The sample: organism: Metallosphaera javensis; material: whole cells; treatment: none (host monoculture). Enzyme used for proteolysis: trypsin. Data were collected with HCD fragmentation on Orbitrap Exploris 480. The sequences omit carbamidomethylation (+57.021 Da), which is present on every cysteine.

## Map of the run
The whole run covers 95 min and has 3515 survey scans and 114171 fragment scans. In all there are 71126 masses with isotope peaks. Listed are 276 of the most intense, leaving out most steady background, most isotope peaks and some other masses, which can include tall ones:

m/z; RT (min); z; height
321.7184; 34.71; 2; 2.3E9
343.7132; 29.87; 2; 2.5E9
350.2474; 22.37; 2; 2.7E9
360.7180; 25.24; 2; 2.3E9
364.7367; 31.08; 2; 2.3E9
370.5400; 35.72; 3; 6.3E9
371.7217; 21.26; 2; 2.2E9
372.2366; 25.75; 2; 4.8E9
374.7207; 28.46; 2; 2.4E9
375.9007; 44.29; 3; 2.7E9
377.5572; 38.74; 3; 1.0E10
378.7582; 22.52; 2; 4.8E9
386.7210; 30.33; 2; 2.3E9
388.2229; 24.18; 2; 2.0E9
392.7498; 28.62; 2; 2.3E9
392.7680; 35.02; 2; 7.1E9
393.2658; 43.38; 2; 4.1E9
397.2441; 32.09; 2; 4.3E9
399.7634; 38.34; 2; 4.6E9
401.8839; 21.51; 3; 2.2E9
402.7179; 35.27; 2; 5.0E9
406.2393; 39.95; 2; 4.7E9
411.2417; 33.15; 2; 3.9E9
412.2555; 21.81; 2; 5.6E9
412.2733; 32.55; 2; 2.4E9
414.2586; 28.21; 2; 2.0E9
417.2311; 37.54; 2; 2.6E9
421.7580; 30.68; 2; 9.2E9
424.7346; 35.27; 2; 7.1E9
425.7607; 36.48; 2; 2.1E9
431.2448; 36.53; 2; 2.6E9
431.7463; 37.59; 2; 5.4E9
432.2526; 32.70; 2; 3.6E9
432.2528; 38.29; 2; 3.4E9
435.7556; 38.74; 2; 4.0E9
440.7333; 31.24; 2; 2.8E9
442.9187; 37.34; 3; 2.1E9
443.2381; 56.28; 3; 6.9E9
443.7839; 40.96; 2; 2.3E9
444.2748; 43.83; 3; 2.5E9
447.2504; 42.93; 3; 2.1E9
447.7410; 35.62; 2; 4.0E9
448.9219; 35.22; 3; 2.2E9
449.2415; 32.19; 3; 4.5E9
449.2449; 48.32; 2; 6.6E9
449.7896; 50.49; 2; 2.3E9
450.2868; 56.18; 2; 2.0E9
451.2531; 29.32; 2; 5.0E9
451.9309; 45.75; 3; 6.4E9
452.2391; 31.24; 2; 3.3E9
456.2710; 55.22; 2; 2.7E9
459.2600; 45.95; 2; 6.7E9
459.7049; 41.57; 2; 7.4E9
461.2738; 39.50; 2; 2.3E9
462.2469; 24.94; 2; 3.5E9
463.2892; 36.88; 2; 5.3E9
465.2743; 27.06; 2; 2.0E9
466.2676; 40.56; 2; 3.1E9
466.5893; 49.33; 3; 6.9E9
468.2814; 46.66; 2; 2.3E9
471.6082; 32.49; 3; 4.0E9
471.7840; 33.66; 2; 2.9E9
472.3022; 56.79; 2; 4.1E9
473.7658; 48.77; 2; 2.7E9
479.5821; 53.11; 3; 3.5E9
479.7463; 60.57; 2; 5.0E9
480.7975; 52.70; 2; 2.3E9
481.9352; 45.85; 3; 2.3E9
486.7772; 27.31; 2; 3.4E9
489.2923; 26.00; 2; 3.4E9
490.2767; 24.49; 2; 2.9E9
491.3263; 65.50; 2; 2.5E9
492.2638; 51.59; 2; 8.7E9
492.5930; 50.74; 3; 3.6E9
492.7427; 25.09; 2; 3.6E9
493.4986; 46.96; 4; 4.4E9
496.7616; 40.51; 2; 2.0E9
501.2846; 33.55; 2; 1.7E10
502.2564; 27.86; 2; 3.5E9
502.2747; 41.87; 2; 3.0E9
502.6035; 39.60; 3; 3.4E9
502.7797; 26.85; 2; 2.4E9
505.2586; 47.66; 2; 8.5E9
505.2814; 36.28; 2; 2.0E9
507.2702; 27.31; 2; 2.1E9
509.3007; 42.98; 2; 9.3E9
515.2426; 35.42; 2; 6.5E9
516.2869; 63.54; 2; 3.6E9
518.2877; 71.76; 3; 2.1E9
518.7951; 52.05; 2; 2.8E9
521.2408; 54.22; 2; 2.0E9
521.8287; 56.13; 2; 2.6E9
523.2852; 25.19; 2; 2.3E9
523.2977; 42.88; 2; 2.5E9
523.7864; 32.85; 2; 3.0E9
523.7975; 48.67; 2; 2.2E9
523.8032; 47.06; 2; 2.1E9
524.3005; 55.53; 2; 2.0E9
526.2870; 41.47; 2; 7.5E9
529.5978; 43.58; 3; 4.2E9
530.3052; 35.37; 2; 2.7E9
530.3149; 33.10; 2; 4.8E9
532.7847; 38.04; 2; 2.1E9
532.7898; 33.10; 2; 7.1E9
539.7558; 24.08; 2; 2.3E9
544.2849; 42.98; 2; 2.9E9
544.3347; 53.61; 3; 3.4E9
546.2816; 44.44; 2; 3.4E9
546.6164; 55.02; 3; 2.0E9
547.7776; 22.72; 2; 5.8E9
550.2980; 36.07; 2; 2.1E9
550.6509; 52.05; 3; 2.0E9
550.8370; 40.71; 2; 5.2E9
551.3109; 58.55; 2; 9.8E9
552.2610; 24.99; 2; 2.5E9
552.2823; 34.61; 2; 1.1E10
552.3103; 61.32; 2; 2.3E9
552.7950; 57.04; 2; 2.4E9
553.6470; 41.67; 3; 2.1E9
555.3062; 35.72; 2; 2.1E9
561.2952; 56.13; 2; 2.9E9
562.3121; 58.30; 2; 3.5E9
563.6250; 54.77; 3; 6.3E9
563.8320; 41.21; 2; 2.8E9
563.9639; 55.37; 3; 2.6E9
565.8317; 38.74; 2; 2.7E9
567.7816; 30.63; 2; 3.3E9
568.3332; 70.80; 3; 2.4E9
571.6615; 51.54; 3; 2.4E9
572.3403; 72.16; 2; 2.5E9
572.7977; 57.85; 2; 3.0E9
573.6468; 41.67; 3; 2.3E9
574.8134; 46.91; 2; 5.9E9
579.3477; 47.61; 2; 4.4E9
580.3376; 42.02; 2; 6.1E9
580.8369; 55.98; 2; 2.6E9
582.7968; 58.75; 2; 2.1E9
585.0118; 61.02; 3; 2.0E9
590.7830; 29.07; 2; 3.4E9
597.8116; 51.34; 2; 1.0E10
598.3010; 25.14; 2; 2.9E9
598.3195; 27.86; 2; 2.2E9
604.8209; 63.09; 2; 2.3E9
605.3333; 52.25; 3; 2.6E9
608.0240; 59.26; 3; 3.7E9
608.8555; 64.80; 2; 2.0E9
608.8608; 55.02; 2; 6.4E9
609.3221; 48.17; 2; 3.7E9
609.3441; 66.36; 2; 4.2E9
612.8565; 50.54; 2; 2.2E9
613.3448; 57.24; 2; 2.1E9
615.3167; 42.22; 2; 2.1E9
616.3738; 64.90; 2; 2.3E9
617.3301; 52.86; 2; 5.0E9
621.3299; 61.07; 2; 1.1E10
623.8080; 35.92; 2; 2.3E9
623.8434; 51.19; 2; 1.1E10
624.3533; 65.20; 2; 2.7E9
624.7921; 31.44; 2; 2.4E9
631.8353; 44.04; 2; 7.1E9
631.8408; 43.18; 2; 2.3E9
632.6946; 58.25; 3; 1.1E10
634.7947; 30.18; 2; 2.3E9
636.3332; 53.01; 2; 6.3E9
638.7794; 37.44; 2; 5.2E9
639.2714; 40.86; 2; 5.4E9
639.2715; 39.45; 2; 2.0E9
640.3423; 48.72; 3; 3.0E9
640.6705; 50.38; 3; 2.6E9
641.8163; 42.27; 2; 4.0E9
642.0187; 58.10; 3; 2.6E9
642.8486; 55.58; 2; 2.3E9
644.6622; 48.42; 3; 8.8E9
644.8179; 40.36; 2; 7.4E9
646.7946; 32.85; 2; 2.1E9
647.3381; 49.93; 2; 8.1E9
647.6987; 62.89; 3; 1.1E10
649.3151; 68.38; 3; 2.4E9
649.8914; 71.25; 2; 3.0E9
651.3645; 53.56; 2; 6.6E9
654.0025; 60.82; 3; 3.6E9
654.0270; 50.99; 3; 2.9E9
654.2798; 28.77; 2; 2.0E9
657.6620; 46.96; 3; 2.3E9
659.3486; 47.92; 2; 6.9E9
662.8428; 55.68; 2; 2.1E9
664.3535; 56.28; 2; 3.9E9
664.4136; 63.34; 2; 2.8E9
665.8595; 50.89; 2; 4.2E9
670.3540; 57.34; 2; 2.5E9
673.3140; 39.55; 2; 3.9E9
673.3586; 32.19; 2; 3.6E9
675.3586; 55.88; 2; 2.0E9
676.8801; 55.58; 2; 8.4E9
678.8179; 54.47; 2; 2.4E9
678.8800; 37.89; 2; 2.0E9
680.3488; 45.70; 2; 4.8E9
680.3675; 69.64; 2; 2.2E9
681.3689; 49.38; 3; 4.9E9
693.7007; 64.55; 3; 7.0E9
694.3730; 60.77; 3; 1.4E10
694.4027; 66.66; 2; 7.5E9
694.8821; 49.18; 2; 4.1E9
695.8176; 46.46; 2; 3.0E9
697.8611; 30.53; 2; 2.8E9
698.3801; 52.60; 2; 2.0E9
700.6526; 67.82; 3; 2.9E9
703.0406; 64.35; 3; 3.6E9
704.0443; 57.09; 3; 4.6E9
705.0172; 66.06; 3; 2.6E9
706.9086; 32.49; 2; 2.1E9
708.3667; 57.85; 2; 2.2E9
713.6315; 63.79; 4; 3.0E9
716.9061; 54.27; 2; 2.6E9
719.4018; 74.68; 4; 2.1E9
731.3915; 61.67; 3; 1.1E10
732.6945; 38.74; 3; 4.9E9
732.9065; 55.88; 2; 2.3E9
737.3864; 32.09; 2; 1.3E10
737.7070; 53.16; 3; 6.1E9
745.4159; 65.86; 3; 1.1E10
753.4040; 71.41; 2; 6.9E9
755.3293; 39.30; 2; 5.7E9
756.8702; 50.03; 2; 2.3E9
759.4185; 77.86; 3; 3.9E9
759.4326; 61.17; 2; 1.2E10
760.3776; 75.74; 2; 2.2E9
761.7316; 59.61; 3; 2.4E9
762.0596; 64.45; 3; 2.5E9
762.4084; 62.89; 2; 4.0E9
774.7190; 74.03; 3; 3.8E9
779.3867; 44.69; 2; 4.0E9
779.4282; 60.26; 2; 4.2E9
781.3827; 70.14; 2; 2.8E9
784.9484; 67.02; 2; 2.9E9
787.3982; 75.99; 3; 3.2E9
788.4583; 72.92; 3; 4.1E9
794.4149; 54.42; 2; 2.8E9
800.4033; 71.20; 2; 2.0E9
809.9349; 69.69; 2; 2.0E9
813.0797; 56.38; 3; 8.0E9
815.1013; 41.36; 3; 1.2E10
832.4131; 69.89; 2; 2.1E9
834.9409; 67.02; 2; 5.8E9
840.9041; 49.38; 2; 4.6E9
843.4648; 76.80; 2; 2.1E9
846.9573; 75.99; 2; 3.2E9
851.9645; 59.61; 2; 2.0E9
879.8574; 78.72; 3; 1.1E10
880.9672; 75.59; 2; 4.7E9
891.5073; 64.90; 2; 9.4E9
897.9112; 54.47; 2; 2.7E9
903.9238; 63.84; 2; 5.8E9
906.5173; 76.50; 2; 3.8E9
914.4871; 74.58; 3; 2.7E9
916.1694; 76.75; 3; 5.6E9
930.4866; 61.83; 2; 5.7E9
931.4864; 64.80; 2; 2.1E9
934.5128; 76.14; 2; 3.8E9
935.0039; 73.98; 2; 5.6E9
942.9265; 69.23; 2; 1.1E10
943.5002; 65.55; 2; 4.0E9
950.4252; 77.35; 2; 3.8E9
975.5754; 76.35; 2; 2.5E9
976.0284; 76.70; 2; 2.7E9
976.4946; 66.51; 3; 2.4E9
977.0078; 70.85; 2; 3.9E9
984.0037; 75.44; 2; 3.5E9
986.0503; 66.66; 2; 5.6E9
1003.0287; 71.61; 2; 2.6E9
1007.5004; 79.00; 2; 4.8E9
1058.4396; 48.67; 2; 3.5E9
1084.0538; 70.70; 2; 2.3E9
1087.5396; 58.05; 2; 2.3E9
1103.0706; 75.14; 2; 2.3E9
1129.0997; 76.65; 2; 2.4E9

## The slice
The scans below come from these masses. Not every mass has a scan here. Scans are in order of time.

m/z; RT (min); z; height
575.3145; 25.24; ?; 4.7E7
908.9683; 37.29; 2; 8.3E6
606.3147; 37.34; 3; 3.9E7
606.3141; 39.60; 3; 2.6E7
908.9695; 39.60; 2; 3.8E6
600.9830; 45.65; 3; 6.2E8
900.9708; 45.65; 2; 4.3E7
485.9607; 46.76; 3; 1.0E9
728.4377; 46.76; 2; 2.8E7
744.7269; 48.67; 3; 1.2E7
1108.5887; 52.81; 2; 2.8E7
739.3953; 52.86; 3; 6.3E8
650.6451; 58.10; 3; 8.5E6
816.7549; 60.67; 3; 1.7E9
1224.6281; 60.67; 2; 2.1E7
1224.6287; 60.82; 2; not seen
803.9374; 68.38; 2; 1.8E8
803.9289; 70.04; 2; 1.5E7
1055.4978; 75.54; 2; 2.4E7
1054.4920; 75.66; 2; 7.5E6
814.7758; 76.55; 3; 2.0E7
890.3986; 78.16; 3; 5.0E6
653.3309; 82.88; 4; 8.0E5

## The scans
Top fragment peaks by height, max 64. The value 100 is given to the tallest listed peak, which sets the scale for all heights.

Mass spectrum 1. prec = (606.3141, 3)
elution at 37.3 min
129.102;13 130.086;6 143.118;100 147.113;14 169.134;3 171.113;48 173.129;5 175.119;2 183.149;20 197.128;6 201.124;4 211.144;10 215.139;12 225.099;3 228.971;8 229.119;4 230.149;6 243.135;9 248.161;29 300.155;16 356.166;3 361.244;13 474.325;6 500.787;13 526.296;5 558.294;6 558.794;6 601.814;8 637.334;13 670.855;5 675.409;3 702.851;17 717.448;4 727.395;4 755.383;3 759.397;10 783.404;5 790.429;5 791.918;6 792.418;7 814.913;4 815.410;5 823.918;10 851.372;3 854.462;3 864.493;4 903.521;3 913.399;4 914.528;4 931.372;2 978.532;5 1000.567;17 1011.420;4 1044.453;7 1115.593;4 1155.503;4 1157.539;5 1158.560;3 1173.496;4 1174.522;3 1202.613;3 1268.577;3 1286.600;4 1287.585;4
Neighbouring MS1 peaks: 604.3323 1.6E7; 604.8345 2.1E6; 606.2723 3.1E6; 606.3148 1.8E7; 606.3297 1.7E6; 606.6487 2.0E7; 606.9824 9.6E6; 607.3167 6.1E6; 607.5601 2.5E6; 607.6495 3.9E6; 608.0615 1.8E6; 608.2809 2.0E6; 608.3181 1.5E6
Sequence: AVELMASHNM(ox)GSVIITK
Reliability: high, 99%
Interpreted peaks: 147.113 (y1), 248.161 (y2), 361.244 (y3), 474.325 (y4), 717.448 (y7), 864.493 (y8), 978.532 (y9), 1115.593 (y10), 558.294 (y10++), 1202.613 (y11), 601.814 (y11++), 637.334 (y12++), 702.851 (y13++), 759.397 (y14++), 823.918 (y15++), 171.113 (b2), 300.155 (b3), 129.102 (y1-H2O), 130.086 (y1-NH3), 230.149 (y2-H2O), 914.528 (y9-CH4SO), 526.296 (y10-CH4SO++), 670.855 (y13-CH4SO++), 727.395 (y14-CH4SO++), 791.918 (y15-CH4SO++), 814.913 (y15-H2O++), 815.410 (y15-NH3++), 143.118 (a2), 197.128 (IT-H2O internal), 201.124 (VE-CO internal), 215.139 (IT internal), 225.099 (SH internal), 229.119 (VE internal), 243.135 (EL internal), 558.794 (y10++ 13C), 792.418 (y15-CH4SO++ 13C)

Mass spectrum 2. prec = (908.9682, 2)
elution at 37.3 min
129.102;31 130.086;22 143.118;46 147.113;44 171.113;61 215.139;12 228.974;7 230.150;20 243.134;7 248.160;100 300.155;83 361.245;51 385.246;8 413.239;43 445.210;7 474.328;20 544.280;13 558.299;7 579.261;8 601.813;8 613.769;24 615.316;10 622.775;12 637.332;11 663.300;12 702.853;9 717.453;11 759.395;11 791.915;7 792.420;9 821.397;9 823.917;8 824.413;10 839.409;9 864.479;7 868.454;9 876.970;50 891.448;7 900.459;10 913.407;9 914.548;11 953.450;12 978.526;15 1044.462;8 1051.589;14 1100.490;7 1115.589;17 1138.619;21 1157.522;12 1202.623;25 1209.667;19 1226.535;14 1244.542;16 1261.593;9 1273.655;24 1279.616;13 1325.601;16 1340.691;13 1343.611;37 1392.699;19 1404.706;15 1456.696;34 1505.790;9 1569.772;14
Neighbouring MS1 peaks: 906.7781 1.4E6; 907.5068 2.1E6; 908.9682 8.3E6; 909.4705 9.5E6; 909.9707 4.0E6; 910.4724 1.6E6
The same neutral mass as scan 1, in a different charge state and at about the same time. Shared peaks include that scan's y10, y10++, y11, y11++, y12++, y13++, y14++ and y15++.
Sequence: AVELMASHNM(ox)GSVIITK
Reliability: high, 99%
Interpreted peaks: 147.113 (y1), 248.160 (y2), 361.245 (y3), 474.328 (y4), 717.453 (y7), 864.479 (y8), 978.526 (y9), 1115.589 (y10), 558.299 (y10++), 1202.623 (y11), 601.813 (y11++), 1273.655 (y12), 637.332 (y12++), 1404.706 (y13), 702.853 (y13++), 759.395 (y14++), 823.917 (y15++), 171.113 (b2), 300.155 (b3), 413.239 (b4), 544.280 (b5), 615.316 (b6), 839.409 (b8), 953.450 (b9), 1100.490 (b10), 579.261 (b11++), 1244.542 (b12), 622.775 (b12++), 1343.611 (b13), 1456.696 (b14), 1569.772 (b15), 129.102 (y1-H2O), 130.086 (y1-NH3), 230.150 (y2-H2O), 1051.589 (y10-CH4SO), 1138.619 (y11-CH4SO), 1209.667 (y12-CH4SO), 1340.691 (y13-CH4SO), 791.915 (y15-CH4SO++), 821.397 (b8-H2O), 1226.535 (b12-H2O), 613.769 (b12-H2O++), 1279.616 (b13-CH4SO), 1325.601 (b13-H2O), 663.300 (b13-H2O++), 1392.699 (b14-CH4SO), 143.118 (a2), 385.246 (a4), 876.970 (parent-CH4SO++), 900.459 (parent-NH3++), 215.139 (IT internal), 243.134 (EL internal), 445.210 (ELMA internal), 792.420 (y15-CH4SO++ 13C), 824.413 (y15++ 13C)

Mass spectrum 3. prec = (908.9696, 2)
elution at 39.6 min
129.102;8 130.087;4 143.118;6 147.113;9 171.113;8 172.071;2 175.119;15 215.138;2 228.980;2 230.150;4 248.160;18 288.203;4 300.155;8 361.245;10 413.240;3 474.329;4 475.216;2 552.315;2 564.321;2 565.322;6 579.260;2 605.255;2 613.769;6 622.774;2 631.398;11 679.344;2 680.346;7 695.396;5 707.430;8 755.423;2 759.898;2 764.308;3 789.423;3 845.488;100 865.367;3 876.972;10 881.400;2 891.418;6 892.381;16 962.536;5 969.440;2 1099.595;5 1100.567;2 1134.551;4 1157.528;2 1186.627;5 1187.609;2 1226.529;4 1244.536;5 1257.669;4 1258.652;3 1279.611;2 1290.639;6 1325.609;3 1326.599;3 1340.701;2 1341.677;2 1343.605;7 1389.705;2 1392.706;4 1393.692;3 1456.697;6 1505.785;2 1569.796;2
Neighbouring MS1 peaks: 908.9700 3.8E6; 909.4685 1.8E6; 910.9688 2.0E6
The same precursor as scan 2, but 2 min later. A modification may sit on another residue here, which would move the fragments between the two sites. Shared peaks include scan 2's b12, b12++, b13, b14, y1, y2, y3 and y4.
Sequence: AVELM(ox)ASHNMGSVIITK
Reliability: high, 99%
Interpreted peaks: 147.113 (y1), 248.160 (y2), 361.245 (y3), 474.329 (y4), 962.536 (y9), 1099.595 (y10), 1186.627 (y11), 1257.669 (y12), 171.113 (b2), 300.155 (b3), 413.240 (b4), 969.440 (b9), 579.260 (b11++), 1244.536 (b12), 622.774 (b12++), 1343.605 (b13), 1456.697 (b14), 129.102 (y1-H2O), 130.087 (y1-NH3), 230.150 (y2-H2O), 1340.701 (y13-CH4SO), 1226.529 (b12-H2O), 613.769 (b12-H2O++), 1279.611 (b13-CH4SO), 1325.609 (b13-H2O), 1505.785 (b15-CH4SO), 143.118 (a2), 876.972 (parent-CH4SO++)

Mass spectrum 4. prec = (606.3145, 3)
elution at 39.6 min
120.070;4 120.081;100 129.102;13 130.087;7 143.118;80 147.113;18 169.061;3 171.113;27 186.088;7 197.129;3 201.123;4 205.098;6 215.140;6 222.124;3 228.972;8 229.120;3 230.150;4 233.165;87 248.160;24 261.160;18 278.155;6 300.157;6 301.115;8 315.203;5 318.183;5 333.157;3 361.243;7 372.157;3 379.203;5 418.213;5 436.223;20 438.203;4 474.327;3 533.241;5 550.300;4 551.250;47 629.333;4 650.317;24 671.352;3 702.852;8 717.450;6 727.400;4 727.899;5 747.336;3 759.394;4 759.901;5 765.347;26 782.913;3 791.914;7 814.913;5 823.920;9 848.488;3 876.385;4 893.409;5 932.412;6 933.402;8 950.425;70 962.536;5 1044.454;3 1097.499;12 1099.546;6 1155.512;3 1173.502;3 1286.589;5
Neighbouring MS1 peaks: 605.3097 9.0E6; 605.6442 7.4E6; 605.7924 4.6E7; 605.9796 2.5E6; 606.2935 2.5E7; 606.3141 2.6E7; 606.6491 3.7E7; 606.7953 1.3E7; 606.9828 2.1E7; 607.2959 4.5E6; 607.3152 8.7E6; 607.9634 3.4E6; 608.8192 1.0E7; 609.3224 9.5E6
The same neutral mass as scan 2, at another charge, but 2 min later. A modification may sit on another residue here, which would move the fragments between the two sites. Shared peaks include that scan's y1, y2, y3, y4, y7, y13++, y14++ and y15++.
Sequence: AVELM(ox)ASHNMGSVIITK
Reliability: high, 99%
Interpreted peaks: 147.113 (y1), 248.160 (y2), 361.243 (y3), 474.327 (y4), 717.450 (y7), 848.488 (y8), 962.536 (y9), 550.300 (y10++), 629.333 (y12++), 702.852 (y13++), 759.394 (y14++), 823.920 (y15++), 171.113 (b2), 300.157 (b3), 129.102 (y1-H2O), 130.087 (y1-NH3), 230.150 (y2-H2O), 727.400 (y14-CH4SO++), 791.914 (y15-CH4SO++), 814.913 (y15-H2O++), 143.118 (a2), 727.899 (y14-CH4SO++ 13C), 759.901 (y14++ 13C)
Looks chimeric with: IFGQDVDGTMK/2 at m/z 605.79, with 261.160 (b2), 278.155 (y2), 318.183 (b3), 379.203 (y3), 436.223 (y4), 551.250 (y5), 650.317 (y6), 765.347 (y7), 893.409 (y8), 950.425 (y9), 1097.499 (y10)

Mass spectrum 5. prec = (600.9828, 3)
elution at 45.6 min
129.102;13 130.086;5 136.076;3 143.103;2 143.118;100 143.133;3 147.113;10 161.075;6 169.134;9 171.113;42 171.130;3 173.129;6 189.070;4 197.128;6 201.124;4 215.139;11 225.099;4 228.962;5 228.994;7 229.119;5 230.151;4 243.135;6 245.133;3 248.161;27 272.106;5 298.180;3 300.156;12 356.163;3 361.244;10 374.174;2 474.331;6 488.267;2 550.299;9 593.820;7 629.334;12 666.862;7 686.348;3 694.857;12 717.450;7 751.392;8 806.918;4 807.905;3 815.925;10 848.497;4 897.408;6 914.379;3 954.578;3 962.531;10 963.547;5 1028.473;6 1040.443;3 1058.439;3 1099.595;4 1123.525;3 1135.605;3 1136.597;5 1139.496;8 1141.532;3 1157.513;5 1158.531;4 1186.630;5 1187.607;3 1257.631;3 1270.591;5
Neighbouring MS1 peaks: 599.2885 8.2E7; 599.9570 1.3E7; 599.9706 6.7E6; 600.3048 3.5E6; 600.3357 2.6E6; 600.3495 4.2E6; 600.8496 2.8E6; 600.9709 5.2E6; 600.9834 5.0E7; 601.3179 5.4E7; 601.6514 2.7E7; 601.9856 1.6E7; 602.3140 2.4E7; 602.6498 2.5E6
Relative to scan 1, this peptide measures about 15.99 Da lighter. Shared peaks include scan 1's b2, b3, y1, y2, y3, y4 and y7. Shifted by that mass, divided by the ion's charge: that scan's y8 to 848.497, y9 to 962.531, y10 to 1099.595, y10++ to 550.299, y11 to 1186.630.
Sequence: AVELMASHNMGSVIITK
Reliability: high, 99%
Interpreted peaks: 147.113 (y1), 248.161 (y2), 361.244 (y3), 474.331 (y4), 717.450 (y7), 848.497 (y8), 962.531 (y9), 1099.595 (y10), 550.299 (y10++), 1186.630 (y11), 593.820 (y11++), 629.334 (y12++), 694.857 (y13++), 751.392 (y14++), 815.925 (y15++), 171.113 (b2), 300.156 (b3), 1141.532 (b11), 129.102 (y1-H2O), 130.086 (y1-NH3), 230.151 (y2-H2O), 686.348 (y13-NH3++), 806.918 (y15-H2O++), 143.118 (a2), 161.075 (MG-CO internal), 189.070 (MG internal), 197.128 (IT-H2O internal), 201.124 (VE-CO internal), 215.139 (IT internal), 225.099 (SH internal), 229.119 (VE internal), 243.135 (EL internal), 245.133 (LM internal), 356.163 (ELM-H2O internal), 374.174 (ELM internal)

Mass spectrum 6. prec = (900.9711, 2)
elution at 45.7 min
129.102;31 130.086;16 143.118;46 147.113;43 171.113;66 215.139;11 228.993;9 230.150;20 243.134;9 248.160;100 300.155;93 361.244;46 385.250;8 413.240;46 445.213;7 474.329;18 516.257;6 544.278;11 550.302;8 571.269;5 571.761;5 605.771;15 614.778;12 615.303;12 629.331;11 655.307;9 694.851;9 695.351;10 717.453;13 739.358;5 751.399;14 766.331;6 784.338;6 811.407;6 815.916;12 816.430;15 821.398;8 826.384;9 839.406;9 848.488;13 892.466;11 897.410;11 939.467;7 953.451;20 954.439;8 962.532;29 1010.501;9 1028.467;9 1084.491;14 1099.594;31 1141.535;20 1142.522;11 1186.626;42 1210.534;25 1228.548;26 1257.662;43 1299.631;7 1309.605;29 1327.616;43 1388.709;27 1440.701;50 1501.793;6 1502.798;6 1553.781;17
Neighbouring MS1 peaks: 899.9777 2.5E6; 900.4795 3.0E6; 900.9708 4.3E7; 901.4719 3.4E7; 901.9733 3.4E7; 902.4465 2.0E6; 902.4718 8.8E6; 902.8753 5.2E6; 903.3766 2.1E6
The same neutral mass as scan 5, at another charge and at about the same time. Shared peaks include that scan's y9, y10, y10++, y11, y12++, y13++, y14++ and y15++.
Sequence: AVELMASHNMGSVIITK
Reliability: high, 99%
Interpreted peaks: 147.113 (y1), 248.160 (y2), 361.244 (y3), 474.329 (y4), 717.453 (y7), 848.488 (y8), 962.532 (y9), 1099.594 (y10), 550.302 (y10++), 1186.626 (y11), 1257.662 (y12), 629.331 (y12++), 1388.709 (y13), 694.851 (y13++), 1501.793 (y14), 751.399 (y14++), 815.916 (y15++), 171.113 (b2), 300.155 (b3), 413.240 (b4), 544.278 (b5), 839.406 (b8), 953.451 (b9), 1084.491 (b10), 1228.548 (b12), 614.778 (b12++), 1327.616 (b13), 1440.701 (b14), 1553.781 (b15), 129.102 (y1-H2O), 130.086 (y1-NH3), 230.150 (y2-H2O), 821.398 (b8-H2O), 1210.534 (b12-H2O), 605.771 (b12-H2O++), 1309.605 (b13-H2O), 655.307 (b13-H2O++), 143.118 (a2), 892.466 (parent-NH3++), 215.139 (IT internal), 243.134 (EL internal), 445.213 (ELMA internal), 695.351 (y13++ 13C), 1502.798 (y14 13C)

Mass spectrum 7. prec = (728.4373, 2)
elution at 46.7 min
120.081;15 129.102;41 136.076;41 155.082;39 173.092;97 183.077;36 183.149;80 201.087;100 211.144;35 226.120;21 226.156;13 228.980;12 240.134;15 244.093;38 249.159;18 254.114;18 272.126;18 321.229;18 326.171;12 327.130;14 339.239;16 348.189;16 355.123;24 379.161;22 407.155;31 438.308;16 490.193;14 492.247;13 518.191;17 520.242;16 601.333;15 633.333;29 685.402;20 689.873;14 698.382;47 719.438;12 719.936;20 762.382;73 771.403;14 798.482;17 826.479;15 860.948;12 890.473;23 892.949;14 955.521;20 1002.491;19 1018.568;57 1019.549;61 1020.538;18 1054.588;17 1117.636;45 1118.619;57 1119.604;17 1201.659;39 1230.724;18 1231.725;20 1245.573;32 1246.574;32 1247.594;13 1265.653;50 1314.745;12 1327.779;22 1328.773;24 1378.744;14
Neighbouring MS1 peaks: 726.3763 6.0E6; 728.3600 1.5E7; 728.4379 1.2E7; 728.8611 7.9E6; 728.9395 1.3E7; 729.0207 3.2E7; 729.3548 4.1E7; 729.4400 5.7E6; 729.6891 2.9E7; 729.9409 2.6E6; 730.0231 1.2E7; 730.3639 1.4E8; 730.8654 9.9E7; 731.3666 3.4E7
Sequence: KPIVGYIAGLTAPR
Reliability: fairly high, 90%
Interpreted peaks: 685.402 (y7), 798.482 (y8), 1018.568 (y10), 1117.636 (y11), 1230.724 (y12), 1327.779 (y13), 226.156 (b2), 339.239 (b3), 438.308 (b4), 321.229 (b3-H2O), 719.438 (parent-H2O++), 719.936 (parent-NH3++), 136.076 (immonium Y), 1231.725 (y12 13C), 1328.773 (y13 13C)

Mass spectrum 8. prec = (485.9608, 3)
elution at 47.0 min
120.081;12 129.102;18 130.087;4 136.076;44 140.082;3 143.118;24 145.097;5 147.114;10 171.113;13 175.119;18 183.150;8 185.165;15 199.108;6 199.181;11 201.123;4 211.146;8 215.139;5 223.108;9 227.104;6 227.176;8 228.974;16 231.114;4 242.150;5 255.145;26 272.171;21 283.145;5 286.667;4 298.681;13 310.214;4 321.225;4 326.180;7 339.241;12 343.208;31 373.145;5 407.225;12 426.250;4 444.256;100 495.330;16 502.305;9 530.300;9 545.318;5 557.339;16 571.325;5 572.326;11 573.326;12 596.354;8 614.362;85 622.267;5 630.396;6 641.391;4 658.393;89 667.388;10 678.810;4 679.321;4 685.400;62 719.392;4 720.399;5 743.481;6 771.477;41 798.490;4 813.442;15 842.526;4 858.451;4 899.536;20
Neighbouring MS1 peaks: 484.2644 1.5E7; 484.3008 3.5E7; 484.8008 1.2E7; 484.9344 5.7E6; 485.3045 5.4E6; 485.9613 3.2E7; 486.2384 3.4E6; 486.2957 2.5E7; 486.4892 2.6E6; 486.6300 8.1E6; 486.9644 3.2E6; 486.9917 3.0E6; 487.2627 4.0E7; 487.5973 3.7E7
Same neutral mass as scan 7, at another charge and at about the same time. The peaks in common include that scan's b3, y7 and y8.
Sequence: KPIVGYIAGLTAPR
Reliability: high, 99%
Interpreted peaks: 175.119 (y1), 272.171 (y2), 343.208 (y3), 444.256 (y4), 557.339 (y5), 614.362 (y6), 685.400 (y7), 798.490 (y8), 339.241 (b3), 495.330 (b5), 658.393 (b6), 771.477 (b7), 842.526 (b8), 899.536 (b9), 641.391 (b13++), 255.145 (y2-NH3), 326.180 (y3-NH3), 426.250 (y4-H2O), 596.354 (y6-H2O), 298.681 (y6-H2O++), 667.388 (y7-H2O), 321.225 (b3-H2O), 211.146 (b4-NH3++), 630.396 (a6), 743.481 (a7), 143.118 (GL-CO internal), 171.113 (GL internal), 215.139 (LT internal), 242.150 (IAG internal), 310.214 (PIV internal), 530.300 (PIVGY internal), 136.076 (immonium Y)

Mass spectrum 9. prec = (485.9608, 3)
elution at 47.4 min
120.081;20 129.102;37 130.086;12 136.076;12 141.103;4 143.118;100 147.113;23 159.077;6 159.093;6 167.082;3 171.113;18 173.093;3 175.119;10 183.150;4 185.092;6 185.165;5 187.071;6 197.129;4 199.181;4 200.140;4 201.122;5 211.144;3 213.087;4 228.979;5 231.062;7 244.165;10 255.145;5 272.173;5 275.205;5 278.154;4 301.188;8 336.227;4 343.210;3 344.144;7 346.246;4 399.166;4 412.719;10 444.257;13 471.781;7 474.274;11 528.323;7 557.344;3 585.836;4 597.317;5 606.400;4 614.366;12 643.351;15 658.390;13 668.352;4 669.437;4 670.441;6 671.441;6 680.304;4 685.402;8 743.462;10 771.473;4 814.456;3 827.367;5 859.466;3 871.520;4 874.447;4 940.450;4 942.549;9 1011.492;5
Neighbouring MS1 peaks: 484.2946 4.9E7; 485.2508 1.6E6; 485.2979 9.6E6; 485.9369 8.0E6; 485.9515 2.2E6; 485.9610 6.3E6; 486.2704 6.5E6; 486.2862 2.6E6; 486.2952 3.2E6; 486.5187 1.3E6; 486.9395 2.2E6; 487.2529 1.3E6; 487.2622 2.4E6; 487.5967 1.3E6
Same precursor as scan 8 and at about the same time. Recurring here: that scan's b7, y1, y2, y3, y4, y5, y6 and y7.
Sequence: KPIVGYIAGLTAPR
Reliability: high, 99%
Interpreted peaks: 175.119 (y1), 272.173 (y2), 343.210 (y3), 444.257 (y4), 557.344 (y5), 614.366 (y6), 685.402 (y7), 658.390 (b6), 771.473 (b7), 255.145 (y2-NH3), 211.144 (b4-NH3++), 136.076 (immonium Y)
Looks chimeric with: GIDDIAQHFLAKK/3 at m/z 485.94, with 147.113 (y1), 171.113 (b2), 346.246 (y3), 606.400 (y5), 743.462 (y6), 871.520 (y7), 942.549 (y8)

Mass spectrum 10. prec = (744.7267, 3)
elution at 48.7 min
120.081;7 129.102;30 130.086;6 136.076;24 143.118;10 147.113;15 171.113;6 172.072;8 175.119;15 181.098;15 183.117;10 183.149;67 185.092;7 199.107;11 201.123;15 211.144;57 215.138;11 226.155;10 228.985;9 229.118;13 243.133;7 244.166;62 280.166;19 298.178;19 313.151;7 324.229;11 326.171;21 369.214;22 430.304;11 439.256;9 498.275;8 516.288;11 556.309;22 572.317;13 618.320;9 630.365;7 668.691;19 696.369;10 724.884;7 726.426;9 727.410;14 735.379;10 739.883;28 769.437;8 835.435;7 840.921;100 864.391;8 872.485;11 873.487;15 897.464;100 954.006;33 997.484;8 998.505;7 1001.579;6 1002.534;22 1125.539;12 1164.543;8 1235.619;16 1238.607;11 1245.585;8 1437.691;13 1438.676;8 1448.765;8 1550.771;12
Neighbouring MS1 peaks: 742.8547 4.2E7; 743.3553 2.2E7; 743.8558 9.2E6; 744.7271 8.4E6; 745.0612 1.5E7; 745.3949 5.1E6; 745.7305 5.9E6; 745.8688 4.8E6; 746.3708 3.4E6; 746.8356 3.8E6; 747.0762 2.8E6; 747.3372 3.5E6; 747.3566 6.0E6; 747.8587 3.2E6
Sequence: LDPLIW(ox)SRPPVEEQPSQPK
Reliability: fairly high, 90%
Interpreted peaks: 147.113 (y1), 244.166 (y2), 556.309 (y5), 1235.619 (y11), 618.320 (y11++), 696.369 (y12++), 739.883 (y13++), 840.921 (y14++), 897.464 (y15++), 954.006 (y16++), 1002.534 (y17++), 668.691 (y17+++), 229.118 (b2), 326.171 (b3), 439.256 (b4), 129.102 (y1-H2O), 130.086 (y1-NH3), 226.155 (y2-H2O), 201.123 (a2), 298.178 (a3), 183.149 (PL-CO internal), 185.092 (PS internal), 211.144 (PL internal), 313.151 (QPS internal), 324.229 (PLI internal), 769.437 (PLIW(ox)SR internal)

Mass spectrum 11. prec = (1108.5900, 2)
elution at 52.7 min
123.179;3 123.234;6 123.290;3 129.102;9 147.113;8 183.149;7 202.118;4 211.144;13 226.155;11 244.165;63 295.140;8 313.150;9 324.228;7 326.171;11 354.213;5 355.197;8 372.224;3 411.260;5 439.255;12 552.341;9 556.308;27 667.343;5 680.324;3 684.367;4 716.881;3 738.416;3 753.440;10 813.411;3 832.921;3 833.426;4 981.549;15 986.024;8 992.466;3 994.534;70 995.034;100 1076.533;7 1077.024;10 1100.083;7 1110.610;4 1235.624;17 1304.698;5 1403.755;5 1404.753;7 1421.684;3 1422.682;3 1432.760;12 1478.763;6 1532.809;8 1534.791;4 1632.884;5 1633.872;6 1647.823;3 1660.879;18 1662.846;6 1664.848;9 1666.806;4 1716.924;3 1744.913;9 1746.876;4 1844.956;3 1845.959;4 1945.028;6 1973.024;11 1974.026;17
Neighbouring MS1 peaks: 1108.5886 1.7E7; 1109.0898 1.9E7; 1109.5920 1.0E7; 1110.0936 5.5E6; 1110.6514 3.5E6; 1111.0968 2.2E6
Relative to scan 10, the neutral mass is about 15.99 Da lighter. Recurring here: scan 10's b3, b4, y1, y2, y5 and y11. Moved by the same mass, divided by the ion's charge: that scan's y14++ to 832.921, y17++ to 994.534.
Sequence: LDPLIWSRPPVEEQPSQPK
Reliability: high, 99%
Interpreted peaks: 147.113 (y1), 244.165 (y2), 372.224 (y3), 556.308 (y5), 684.367 (y6), 813.411 (y7), 1235.624 (y11), 1478.763 (y13), 1664.848 (y14), 832.921 (y14++), 994.534 (y17++), 326.171 (b3), 439.255 (b4), 552.341 (b5), 738.416 (b6), 981.549 (b8), 1403.755 (b12), 1532.809 (b13), 1660.879 (b14), 1844.956 (b16), 1973.024 (b17), 129.102 (y1-H2O), 226.155 (y2-H2O), 354.213 (y3-H2O), 355.197 (y3-NH3), 667.343 (y6-NH3), 1647.823 (y14-NH3), 986.024 (y17-NH3++), 411.260 (a4), 1632.884 (a14), 1945.028 (a17), 1100.083 (parent-NH3++), 183.149 (PL-CO internal), 211.144 (PL internal), 295.140 (QPS-H2O internal), 313.150 (QPS internal), 324.228 (PLI internal), 680.324 (PPVEEQ internal), 753.440 (PLIWSR internal), 833.426 (y14++ 13C), 995.034 (y17++ 13C), 1404.753 (b12 13C), 1845.959 (b16 13C), 1974.026 (b17 13C)

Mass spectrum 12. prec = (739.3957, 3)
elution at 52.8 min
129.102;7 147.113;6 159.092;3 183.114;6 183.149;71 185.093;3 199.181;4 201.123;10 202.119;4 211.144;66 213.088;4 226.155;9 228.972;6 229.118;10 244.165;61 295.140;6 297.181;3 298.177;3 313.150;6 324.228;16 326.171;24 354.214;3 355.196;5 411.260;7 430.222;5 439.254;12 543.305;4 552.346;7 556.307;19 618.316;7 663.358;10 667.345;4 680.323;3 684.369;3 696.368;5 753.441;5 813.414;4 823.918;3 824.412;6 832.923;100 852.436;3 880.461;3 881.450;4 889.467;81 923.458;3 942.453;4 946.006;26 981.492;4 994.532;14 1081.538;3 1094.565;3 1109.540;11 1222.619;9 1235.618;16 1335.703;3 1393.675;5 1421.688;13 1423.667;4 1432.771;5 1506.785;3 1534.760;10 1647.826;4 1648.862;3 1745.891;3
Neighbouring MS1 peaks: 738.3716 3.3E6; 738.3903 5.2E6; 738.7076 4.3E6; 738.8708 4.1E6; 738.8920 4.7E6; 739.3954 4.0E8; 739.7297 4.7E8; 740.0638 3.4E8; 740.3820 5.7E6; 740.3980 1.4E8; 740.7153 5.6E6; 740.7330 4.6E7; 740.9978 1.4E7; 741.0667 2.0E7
Same neutral mass as scan 11, in a different charge state and at about the same time. The peaks in common include scan 11's y1, y2, y5, y6, y7, y11, y14++ and y17++.
Sequence: LDPLIWSRPPVEEQPSQPK
Reliability: high, 99%
Interpreted peaks: 147.113 (y1), 244.165 (y2), 556.307 (y5), 684.369 (y6), 813.414 (y7), 942.453 (y8), 1235.618 (y11), 618.316 (y11++), 696.368 (y12++), 832.923 (y14++), 889.467 (y15++), 946.006 (y16++), 994.532 (y17++), 663.358 (y17+++), 229.118 (b2), 326.171 (b3), 439.254 (b4), 129.102 (y1-H2O), 226.155 (y2-H2O), 354.214 (y3-H2O), 355.196 (y3-NH3), 667.345 (y6-NH3), 1647.826 (y14-NH3), 823.918 (y14-H2O++), 824.412 (y14-NH3++), 880.461 (y15-H2O++), 201.123 (a2), 298.177 (a3), 411.260 (a4), 183.149 (PL-CO internal), 185.093 (PS internal), 211.144 (PL internal), 213.088 (DP internal), 295.140 (QPS-H2O internal), 313.150 (QPS internal), 324.228 (PLI internal), 430.222 (WSR internal), 543.305 (IWSR internal), 680.323 (PPVEEQ internal), 753.441 (PLIWSR internal), 159.092 (immonium W)

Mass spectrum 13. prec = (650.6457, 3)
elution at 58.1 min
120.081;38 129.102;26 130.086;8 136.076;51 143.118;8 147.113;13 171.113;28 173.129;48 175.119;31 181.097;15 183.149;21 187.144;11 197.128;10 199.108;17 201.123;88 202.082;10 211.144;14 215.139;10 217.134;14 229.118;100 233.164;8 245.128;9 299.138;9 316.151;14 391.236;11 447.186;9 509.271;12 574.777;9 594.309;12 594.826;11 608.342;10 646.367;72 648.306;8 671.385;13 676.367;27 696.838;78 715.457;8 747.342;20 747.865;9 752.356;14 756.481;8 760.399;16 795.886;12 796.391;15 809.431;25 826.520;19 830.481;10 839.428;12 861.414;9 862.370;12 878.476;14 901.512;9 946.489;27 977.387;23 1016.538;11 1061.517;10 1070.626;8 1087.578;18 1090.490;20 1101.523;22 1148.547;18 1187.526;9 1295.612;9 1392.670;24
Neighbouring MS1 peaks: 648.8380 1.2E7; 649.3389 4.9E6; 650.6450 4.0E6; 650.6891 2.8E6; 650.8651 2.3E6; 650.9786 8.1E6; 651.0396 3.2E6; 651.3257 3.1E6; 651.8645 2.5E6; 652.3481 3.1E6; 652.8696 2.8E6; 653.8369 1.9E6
Sequence: VEMPTPFSDHYPFVQR
Reliability: high, 99%
Interpreted peaks: 175.119 (y1), 646.367 (y5), 809.431 (y6), 946.489 (y7), 1061.517 (y8), 1148.547 (y9), 574.777 (y9++), 1295.612 (y10), 648.306 (y10++), 1392.670 (y11), 696.838 (y11++), 795.886 (y13++), 861.414 (y14++), 229.118 (b2), 201.123 (a2), 171.113 (PT-CO internal), 181.097 (PT-H2O internal), 199.108 (PT internal), 217.134 (PF-CO internal), 245.128 (PF internal), 447.186 (PFSD internal), 120.081 (immonium F), 136.076 (immonium Y), 796.391 (y13++ 13C)

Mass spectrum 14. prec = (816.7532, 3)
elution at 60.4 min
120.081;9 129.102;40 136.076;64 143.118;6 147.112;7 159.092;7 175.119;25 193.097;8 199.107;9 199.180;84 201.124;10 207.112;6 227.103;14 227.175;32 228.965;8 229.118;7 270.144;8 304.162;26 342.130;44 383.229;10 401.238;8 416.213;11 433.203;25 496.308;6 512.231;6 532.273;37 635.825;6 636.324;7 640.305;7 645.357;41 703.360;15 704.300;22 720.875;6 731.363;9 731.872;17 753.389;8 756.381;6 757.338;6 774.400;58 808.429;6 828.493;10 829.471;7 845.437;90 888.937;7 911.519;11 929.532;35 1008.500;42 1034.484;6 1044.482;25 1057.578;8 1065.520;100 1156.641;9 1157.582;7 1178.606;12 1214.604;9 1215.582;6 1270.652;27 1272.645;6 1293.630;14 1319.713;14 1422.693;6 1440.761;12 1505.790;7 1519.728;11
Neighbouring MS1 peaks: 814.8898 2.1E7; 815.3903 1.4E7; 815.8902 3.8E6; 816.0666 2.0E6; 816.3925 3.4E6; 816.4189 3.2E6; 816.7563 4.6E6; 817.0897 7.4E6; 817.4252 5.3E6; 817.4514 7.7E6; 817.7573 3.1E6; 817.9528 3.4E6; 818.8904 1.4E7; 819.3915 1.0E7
Sequence: IISSIKDATPEDLGYAELVEER
Reliability: high, 99%
Interpreted peaks: 175.119 (y1), 304.162 (y2), 433.203 (y3), 532.273 (y4), 645.357 (y5), 774.400 (y6), 845.437 (y7), 1008.500 (y8), 1065.520 (y9), 1178.606 (y10), 1293.630 (y11), 1519.728 (y13), 227.175 (b2), 401.238 (b4), 929.532 (b9), 1270.652 (b12), 635.825 (b12++), 1440.761 (b14), 383.229 (b4-H2O), 496.308 (b5-H2O), 911.519 (b9-H2O), 199.180 (a2), 199.107 (TP internal), 201.124 (IS internal), 227.103 (PE internal), 229.118 (DL internal), 270.144 (ATP internal), 342.130 (PED internal), 416.213 (KDAT internal), 512.231 (PEDLG internal), 136.076 (immonium Y), 636.324 (b12++ 13C)

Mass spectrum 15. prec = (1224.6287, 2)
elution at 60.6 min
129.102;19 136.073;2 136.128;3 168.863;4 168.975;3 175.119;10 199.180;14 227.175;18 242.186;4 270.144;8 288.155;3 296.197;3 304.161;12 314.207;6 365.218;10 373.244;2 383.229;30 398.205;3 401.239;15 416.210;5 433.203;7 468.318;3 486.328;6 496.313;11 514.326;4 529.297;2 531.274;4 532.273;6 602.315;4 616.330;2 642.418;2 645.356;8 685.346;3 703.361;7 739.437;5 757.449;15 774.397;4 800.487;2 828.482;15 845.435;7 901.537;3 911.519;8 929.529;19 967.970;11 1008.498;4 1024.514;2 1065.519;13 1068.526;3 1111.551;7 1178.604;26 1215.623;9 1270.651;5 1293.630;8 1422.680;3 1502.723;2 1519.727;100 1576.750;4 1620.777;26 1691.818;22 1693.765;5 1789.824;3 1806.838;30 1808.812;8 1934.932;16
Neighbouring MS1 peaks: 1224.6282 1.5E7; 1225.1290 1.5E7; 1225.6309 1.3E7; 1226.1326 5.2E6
Same neutral mass as scan 14, in a different charge state and at about the same time. Shared peaks include scan 14's y5, y6, y7, y8, y9, y10, y11 and y13.
Sequence: IISSIKDATPEDLGYAELVEER
Reliability: high, 99%
Interpreted peaks: 175.119 (y1), 304.161 (y2), 433.203 (y3), 532.273 (y4), 645.356 (y5), 774.397 (y6), 845.435 (y7), 1008.498 (y8), 1065.519 (y9), 1178.604 (y10), 1293.630 (y11), 1422.680 (y12), 1519.727 (y13), 1620.777 (y14), 1691.818 (y15), 1806.838 (y16), 1934.932 (y17), 967.970 (y17++), 1024.514 (y18++), 1111.551 (y20++), 227.175 (b2), 314.207 (b3), 401.239 (b4), 514.326 (b5), 642.418 (b6), 757.449 (b7), 828.482 (b8), 929.529 (b9), 1270.651 (b12), 1789.824 (y16-NH3), 296.197 (b3-H2O), 383.229 (b4-H2O), 496.313 (b5-H2O), 739.437 (b7-H2O), 911.519 (b9-H2O), 199.180 (a2), 373.244 (a4), 486.328 (a5), 800.487 (a8), 901.537 (a9), 1215.623 (parent-H2O++), 242.186 (IK internal), 270.144 (ATP internal), 288.155 (ISS internal), 136.073 (immonium Y)

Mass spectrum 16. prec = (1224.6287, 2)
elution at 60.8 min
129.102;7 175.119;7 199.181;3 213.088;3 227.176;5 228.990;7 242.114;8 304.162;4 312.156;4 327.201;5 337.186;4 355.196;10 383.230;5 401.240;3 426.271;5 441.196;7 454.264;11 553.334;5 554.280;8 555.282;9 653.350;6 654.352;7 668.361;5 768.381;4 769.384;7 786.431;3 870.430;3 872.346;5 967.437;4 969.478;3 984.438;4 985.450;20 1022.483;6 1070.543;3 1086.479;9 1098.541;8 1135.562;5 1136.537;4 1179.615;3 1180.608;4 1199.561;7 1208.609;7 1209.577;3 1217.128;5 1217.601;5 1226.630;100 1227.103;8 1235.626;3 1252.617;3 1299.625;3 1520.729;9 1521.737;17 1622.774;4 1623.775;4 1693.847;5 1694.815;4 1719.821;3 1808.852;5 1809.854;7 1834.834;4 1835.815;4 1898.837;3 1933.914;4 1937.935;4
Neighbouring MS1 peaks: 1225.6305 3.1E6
Same precursor as scan 15 and at about the same time. Shared peaks include scan 15's b2, b4, y1 and y2.
Sequence: IISSIKDATPEDLGYAELVEER
Reliability: low, 60%
Interpreted peaks: 175.119 (y1), 304.162 (y2), 227.176 (b2), 401.240 (b4), 383.230 (b4-H2O), 1252.617 (b12-H2O), 199.181 (a2)

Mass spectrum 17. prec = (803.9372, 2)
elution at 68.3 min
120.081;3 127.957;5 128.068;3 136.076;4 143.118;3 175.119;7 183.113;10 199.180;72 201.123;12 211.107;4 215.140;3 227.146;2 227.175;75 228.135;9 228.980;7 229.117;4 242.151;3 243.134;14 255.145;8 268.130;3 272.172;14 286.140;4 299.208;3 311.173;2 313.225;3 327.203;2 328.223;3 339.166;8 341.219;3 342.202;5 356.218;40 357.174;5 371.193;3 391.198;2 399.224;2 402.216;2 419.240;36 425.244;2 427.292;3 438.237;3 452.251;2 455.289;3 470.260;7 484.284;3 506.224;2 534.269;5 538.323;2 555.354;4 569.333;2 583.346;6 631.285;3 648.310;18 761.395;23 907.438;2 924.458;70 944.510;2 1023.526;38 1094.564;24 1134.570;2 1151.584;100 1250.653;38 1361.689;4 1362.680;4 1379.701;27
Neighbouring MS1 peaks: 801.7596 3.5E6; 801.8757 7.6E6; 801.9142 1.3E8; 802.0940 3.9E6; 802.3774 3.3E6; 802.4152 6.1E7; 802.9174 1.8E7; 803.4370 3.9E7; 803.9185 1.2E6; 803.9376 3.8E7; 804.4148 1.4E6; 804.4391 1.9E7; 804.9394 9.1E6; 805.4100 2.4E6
Sequence: LLEVGAVYINDFPR picked at isotope +1
Reliability: high, 99%
Interpreted peaks: 175.119 (y1), 272.172 (y2), 419.240 (y3), 534.269 (y4), 648.310 (y5), 761.395 (y6), 924.458 (y7), 1023.526 (y8), 1094.564 (y9), 1151.584 (y10), 1250.653 (y11), 1379.701 (y12), 227.175 (b2), 356.218 (b3), 455.289 (b4), 583.346 (b6), 255.145 (y2-NH3), 402.216 (y3-NH3), 631.285 (y5-NH3), 907.438 (y7-NH3), 1361.689 (y12-H2O), 1362.680 (y12-NH3), 199.180 (a2), 328.223 (a3), 427.292 (a4), 555.354 (a6), 201.123 (EV-CO internal), 211.107 (EV-H2O internal), 215.140 (LE-CO internal), 228.135 (IN internal), 229.117 (EV internal), 243.134 (LE internal), 268.130 (EVG-H2O internal), 286.140 (EVG internal), 327.203 (VGAV internal), 342.202 (LEV internal), 357.174 (EVGA internal), 391.198 (YIN internal), 399.224 (LEVG internal), 506.224 (YIND internal), 120.081 (immonium F), 136.076 (immonium Y)

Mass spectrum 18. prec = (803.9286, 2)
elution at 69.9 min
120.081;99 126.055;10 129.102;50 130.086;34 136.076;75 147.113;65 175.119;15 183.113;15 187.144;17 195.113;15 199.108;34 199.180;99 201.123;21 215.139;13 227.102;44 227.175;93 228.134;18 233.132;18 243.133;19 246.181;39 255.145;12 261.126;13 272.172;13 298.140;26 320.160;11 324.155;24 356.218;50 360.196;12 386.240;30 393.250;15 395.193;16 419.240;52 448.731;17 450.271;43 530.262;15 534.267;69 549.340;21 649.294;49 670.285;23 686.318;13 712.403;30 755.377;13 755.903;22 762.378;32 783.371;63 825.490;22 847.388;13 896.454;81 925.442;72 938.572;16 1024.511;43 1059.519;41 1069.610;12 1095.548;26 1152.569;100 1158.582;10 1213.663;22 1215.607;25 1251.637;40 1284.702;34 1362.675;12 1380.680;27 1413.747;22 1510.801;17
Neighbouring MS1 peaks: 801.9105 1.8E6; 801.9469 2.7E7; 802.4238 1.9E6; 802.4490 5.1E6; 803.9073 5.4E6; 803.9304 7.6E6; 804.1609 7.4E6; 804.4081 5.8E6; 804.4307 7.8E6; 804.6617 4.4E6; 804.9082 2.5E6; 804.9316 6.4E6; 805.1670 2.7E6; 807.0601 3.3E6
Sequence: LLEVGAVYIN(deam)DFPR
Reliability: high, 99%
Interpreted peaks: 175.119 (y1), 272.172 (y2), 419.240 (y3), 534.267 (y4), 649.294 (y5), 762.378 (y6), 925.442 (y7), 1024.511 (y8), 1095.548 (y9), 1152.569 (y10), 1251.637 (y11), 1380.680 (y12), 227.175 (b2), 356.218 (b3), 255.145 (y2-NH3), 1362.675 (y12-H2O), 199.180 (a2), 215.139 (LE-CO internal), 228.134 (VGA internal), 243.133 (LE internal), 120.081 (immonium F), 136.076 (immonium Y)

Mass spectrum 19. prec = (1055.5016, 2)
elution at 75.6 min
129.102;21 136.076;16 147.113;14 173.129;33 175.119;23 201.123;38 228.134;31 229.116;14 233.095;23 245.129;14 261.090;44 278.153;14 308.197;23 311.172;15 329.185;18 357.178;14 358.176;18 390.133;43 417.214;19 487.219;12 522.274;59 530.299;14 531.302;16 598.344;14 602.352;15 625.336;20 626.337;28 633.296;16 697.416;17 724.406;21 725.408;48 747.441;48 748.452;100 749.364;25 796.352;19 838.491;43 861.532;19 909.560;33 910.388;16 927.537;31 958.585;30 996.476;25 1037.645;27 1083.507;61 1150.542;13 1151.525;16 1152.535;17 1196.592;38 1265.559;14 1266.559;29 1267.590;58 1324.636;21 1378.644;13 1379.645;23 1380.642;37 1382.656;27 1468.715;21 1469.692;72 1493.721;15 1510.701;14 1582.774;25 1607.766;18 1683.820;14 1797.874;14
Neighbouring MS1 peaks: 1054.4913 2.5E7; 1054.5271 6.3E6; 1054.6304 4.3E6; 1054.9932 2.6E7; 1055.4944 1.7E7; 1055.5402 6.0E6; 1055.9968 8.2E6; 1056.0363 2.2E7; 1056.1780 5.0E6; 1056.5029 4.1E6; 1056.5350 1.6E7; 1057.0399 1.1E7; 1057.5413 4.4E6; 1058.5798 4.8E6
Sequence: MEELNLLDLECPEPFMK picked at isotope +2
Reliability: medium, 80%
Interpreted peaks: 147.113 (y1), 278.153 (y2), 522.274 (y4), 1150.542 (y9), 1265.559 (y10), 1378.644 (y11), 261.090 (b2), 390.133 (b3), 129.102 (y1-H2O), 233.095 (a2), 1266.559 (y10 13C), 1379.645 (y11 13C), 1380.642 (y11 13C2)

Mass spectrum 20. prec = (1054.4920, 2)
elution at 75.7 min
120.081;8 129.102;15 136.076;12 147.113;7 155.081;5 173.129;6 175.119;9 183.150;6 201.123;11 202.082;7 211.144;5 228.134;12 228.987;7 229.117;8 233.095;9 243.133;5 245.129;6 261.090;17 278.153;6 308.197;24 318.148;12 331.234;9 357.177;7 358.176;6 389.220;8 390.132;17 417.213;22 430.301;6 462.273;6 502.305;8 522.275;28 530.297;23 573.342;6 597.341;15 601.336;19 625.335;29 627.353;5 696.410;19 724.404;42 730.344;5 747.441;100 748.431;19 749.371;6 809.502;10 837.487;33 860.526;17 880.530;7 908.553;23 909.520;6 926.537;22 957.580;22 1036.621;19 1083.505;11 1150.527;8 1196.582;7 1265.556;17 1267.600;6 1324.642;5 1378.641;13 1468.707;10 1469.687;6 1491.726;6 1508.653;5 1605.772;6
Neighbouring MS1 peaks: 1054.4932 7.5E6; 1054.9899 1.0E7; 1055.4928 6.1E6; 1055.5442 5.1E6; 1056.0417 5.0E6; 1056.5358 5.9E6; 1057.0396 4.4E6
Sequence: MEELNLLDLECPEPFMK
Reliability: high, 99%
Interpreted peaks: 147.113 (y1), 278.153 (y2), 522.275 (y4), 1150.527 (y9), 1265.556 (y10), 1378.641 (y11), 1491.726 (y12), 1605.772 (y13), 261.090 (b2), 390.132 (b3), 730.344 (b6), 129.102 (y1-H2O), 233.095 (a2), 120.081 (immonium F)

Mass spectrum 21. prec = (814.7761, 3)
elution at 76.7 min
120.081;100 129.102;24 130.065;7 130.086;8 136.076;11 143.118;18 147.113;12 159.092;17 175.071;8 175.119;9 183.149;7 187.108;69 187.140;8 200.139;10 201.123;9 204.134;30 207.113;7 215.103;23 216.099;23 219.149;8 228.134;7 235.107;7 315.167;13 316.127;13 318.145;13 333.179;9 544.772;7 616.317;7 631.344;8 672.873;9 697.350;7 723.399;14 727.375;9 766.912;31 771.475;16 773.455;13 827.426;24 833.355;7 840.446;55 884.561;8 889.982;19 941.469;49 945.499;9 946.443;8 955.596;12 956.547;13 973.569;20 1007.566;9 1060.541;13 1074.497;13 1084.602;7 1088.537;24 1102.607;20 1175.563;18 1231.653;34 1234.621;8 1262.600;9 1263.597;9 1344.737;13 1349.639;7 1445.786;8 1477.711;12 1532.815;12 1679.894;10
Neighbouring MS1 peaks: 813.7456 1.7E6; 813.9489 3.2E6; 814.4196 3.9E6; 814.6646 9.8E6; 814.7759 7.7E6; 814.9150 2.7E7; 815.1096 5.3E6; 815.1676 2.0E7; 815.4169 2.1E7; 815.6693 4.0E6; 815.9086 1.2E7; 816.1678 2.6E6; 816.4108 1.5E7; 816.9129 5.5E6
Sequence: GYDHVNFLQVGSAVALGVALGLNK
Reliability: fairly high, 90%
Interpreted peaks: 147.113 (y1), 771.475 (y8), 884.561 (y9), 955.596 (y10), 833.355 (b7), 946.443 (b8), 1074.497 (b9), 129.102 (y1-H2O), 130.086 (y1-NH3), 1102.607 (y22-H2O++), 827.426 (b16-H2O++), 941.469 (b19-NH3++), 216.099 (GSA internal), 228.134 (GVA internal), 315.167 (VGSA internal), 120.081 (immonium F), 136.076 (immonium Y)

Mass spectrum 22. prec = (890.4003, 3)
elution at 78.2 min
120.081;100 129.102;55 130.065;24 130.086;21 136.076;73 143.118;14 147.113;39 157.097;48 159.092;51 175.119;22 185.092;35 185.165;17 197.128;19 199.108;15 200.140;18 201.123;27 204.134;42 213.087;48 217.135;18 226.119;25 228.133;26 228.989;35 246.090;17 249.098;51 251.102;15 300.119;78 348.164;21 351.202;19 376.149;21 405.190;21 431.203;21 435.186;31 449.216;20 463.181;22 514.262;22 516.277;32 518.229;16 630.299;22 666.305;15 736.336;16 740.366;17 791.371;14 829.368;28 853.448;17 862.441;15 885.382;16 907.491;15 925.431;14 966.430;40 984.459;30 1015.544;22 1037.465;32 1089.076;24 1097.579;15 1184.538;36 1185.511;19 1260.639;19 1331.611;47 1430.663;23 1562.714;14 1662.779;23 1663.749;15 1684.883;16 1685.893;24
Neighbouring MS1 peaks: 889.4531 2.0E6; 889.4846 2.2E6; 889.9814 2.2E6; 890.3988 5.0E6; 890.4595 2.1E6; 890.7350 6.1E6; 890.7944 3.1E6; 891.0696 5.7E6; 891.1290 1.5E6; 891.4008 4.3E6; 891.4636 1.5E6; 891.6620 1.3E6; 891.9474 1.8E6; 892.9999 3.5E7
Sequence: SPDYMNLWTMVFFAHAEDYFGK
Reliability: high, 99%
Interpreted peaks: 147.113 (y1), 204.134 (y2), 351.202 (y3), 514.262 (y4), 829.368 (y7), 966.430 (y8), 1037.465 (y9), 1184.538 (y10), 1331.611 (y11), 666.305 (y11++), 1430.663 (y12), 1662.779 (y14), 185.092 (b2), 300.119 (b3), 463.181 (b4), 129.102 (y1-H2O), 130.086 (y1-NH3), 157.097 (a2), 435.186 (a4), 200.140 (NL-CO internal), 213.087 (PD internal), 228.133 (NL internal), 246.090 (MN internal), 376.149 (PDY internal), 120.081 (immonium F), 136.076 (immonium Y), 159.092 (immonium W)

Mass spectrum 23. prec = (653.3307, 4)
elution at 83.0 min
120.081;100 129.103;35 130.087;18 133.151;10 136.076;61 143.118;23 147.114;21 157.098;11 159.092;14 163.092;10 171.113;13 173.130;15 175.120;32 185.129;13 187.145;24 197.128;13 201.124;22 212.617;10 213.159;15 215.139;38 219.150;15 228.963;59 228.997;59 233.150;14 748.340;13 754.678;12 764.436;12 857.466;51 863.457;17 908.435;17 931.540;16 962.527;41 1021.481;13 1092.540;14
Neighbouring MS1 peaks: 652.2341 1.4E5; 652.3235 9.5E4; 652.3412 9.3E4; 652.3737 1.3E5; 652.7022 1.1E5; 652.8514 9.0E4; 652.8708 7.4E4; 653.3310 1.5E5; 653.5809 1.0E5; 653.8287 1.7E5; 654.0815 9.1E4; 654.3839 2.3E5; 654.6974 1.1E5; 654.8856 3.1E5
Sequence: not identified

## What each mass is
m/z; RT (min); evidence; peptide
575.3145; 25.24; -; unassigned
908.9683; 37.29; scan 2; AVELMASHNM(ox)GSVIITK
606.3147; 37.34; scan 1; AVELMASHNM(ox)GSVIITK
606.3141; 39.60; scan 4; AVELM(ox)ASHNMGSVIITK
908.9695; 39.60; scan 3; AVELM(ox)ASHNMGSVIITK
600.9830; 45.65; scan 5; AVELMASHNMGSVIITK
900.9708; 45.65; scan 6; AVELMASHNMGSVIITK
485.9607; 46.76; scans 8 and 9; KPIVGYIAGLTAPR
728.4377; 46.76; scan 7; KPIVGYIAGLTAPR
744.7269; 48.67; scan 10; LDPLIW(ox)SRPPVEEQPSQPK
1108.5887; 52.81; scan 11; LDPLIWSRPPVEEQPSQPK
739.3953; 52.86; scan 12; LDPLIWSRPPVEEQPSQPK
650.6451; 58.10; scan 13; VEMPTPFSDHYPFVQR
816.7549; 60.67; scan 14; IISSIKDATPEDLGYAELVEER
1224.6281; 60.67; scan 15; IISSIKDATPEDLGYAELVEER
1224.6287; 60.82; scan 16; IISSIKDATPEDLGYAELVEER (uncertain)
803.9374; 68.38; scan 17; LLEVGAVYINDFPR picked at isotope +1
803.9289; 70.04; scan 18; LLEVGAVYIN(deam)DFPR
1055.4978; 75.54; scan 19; MEELNLLDLECPEPFMK picked at isotope +2 (uncertain)
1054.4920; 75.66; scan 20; MEELNLLDLECPEPFMK
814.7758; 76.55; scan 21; GYDHVNFLQVGSAVALGVALGLNK
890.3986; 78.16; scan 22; SPDYMNLWTMVFFAHAEDYFGK
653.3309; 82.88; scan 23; unassigned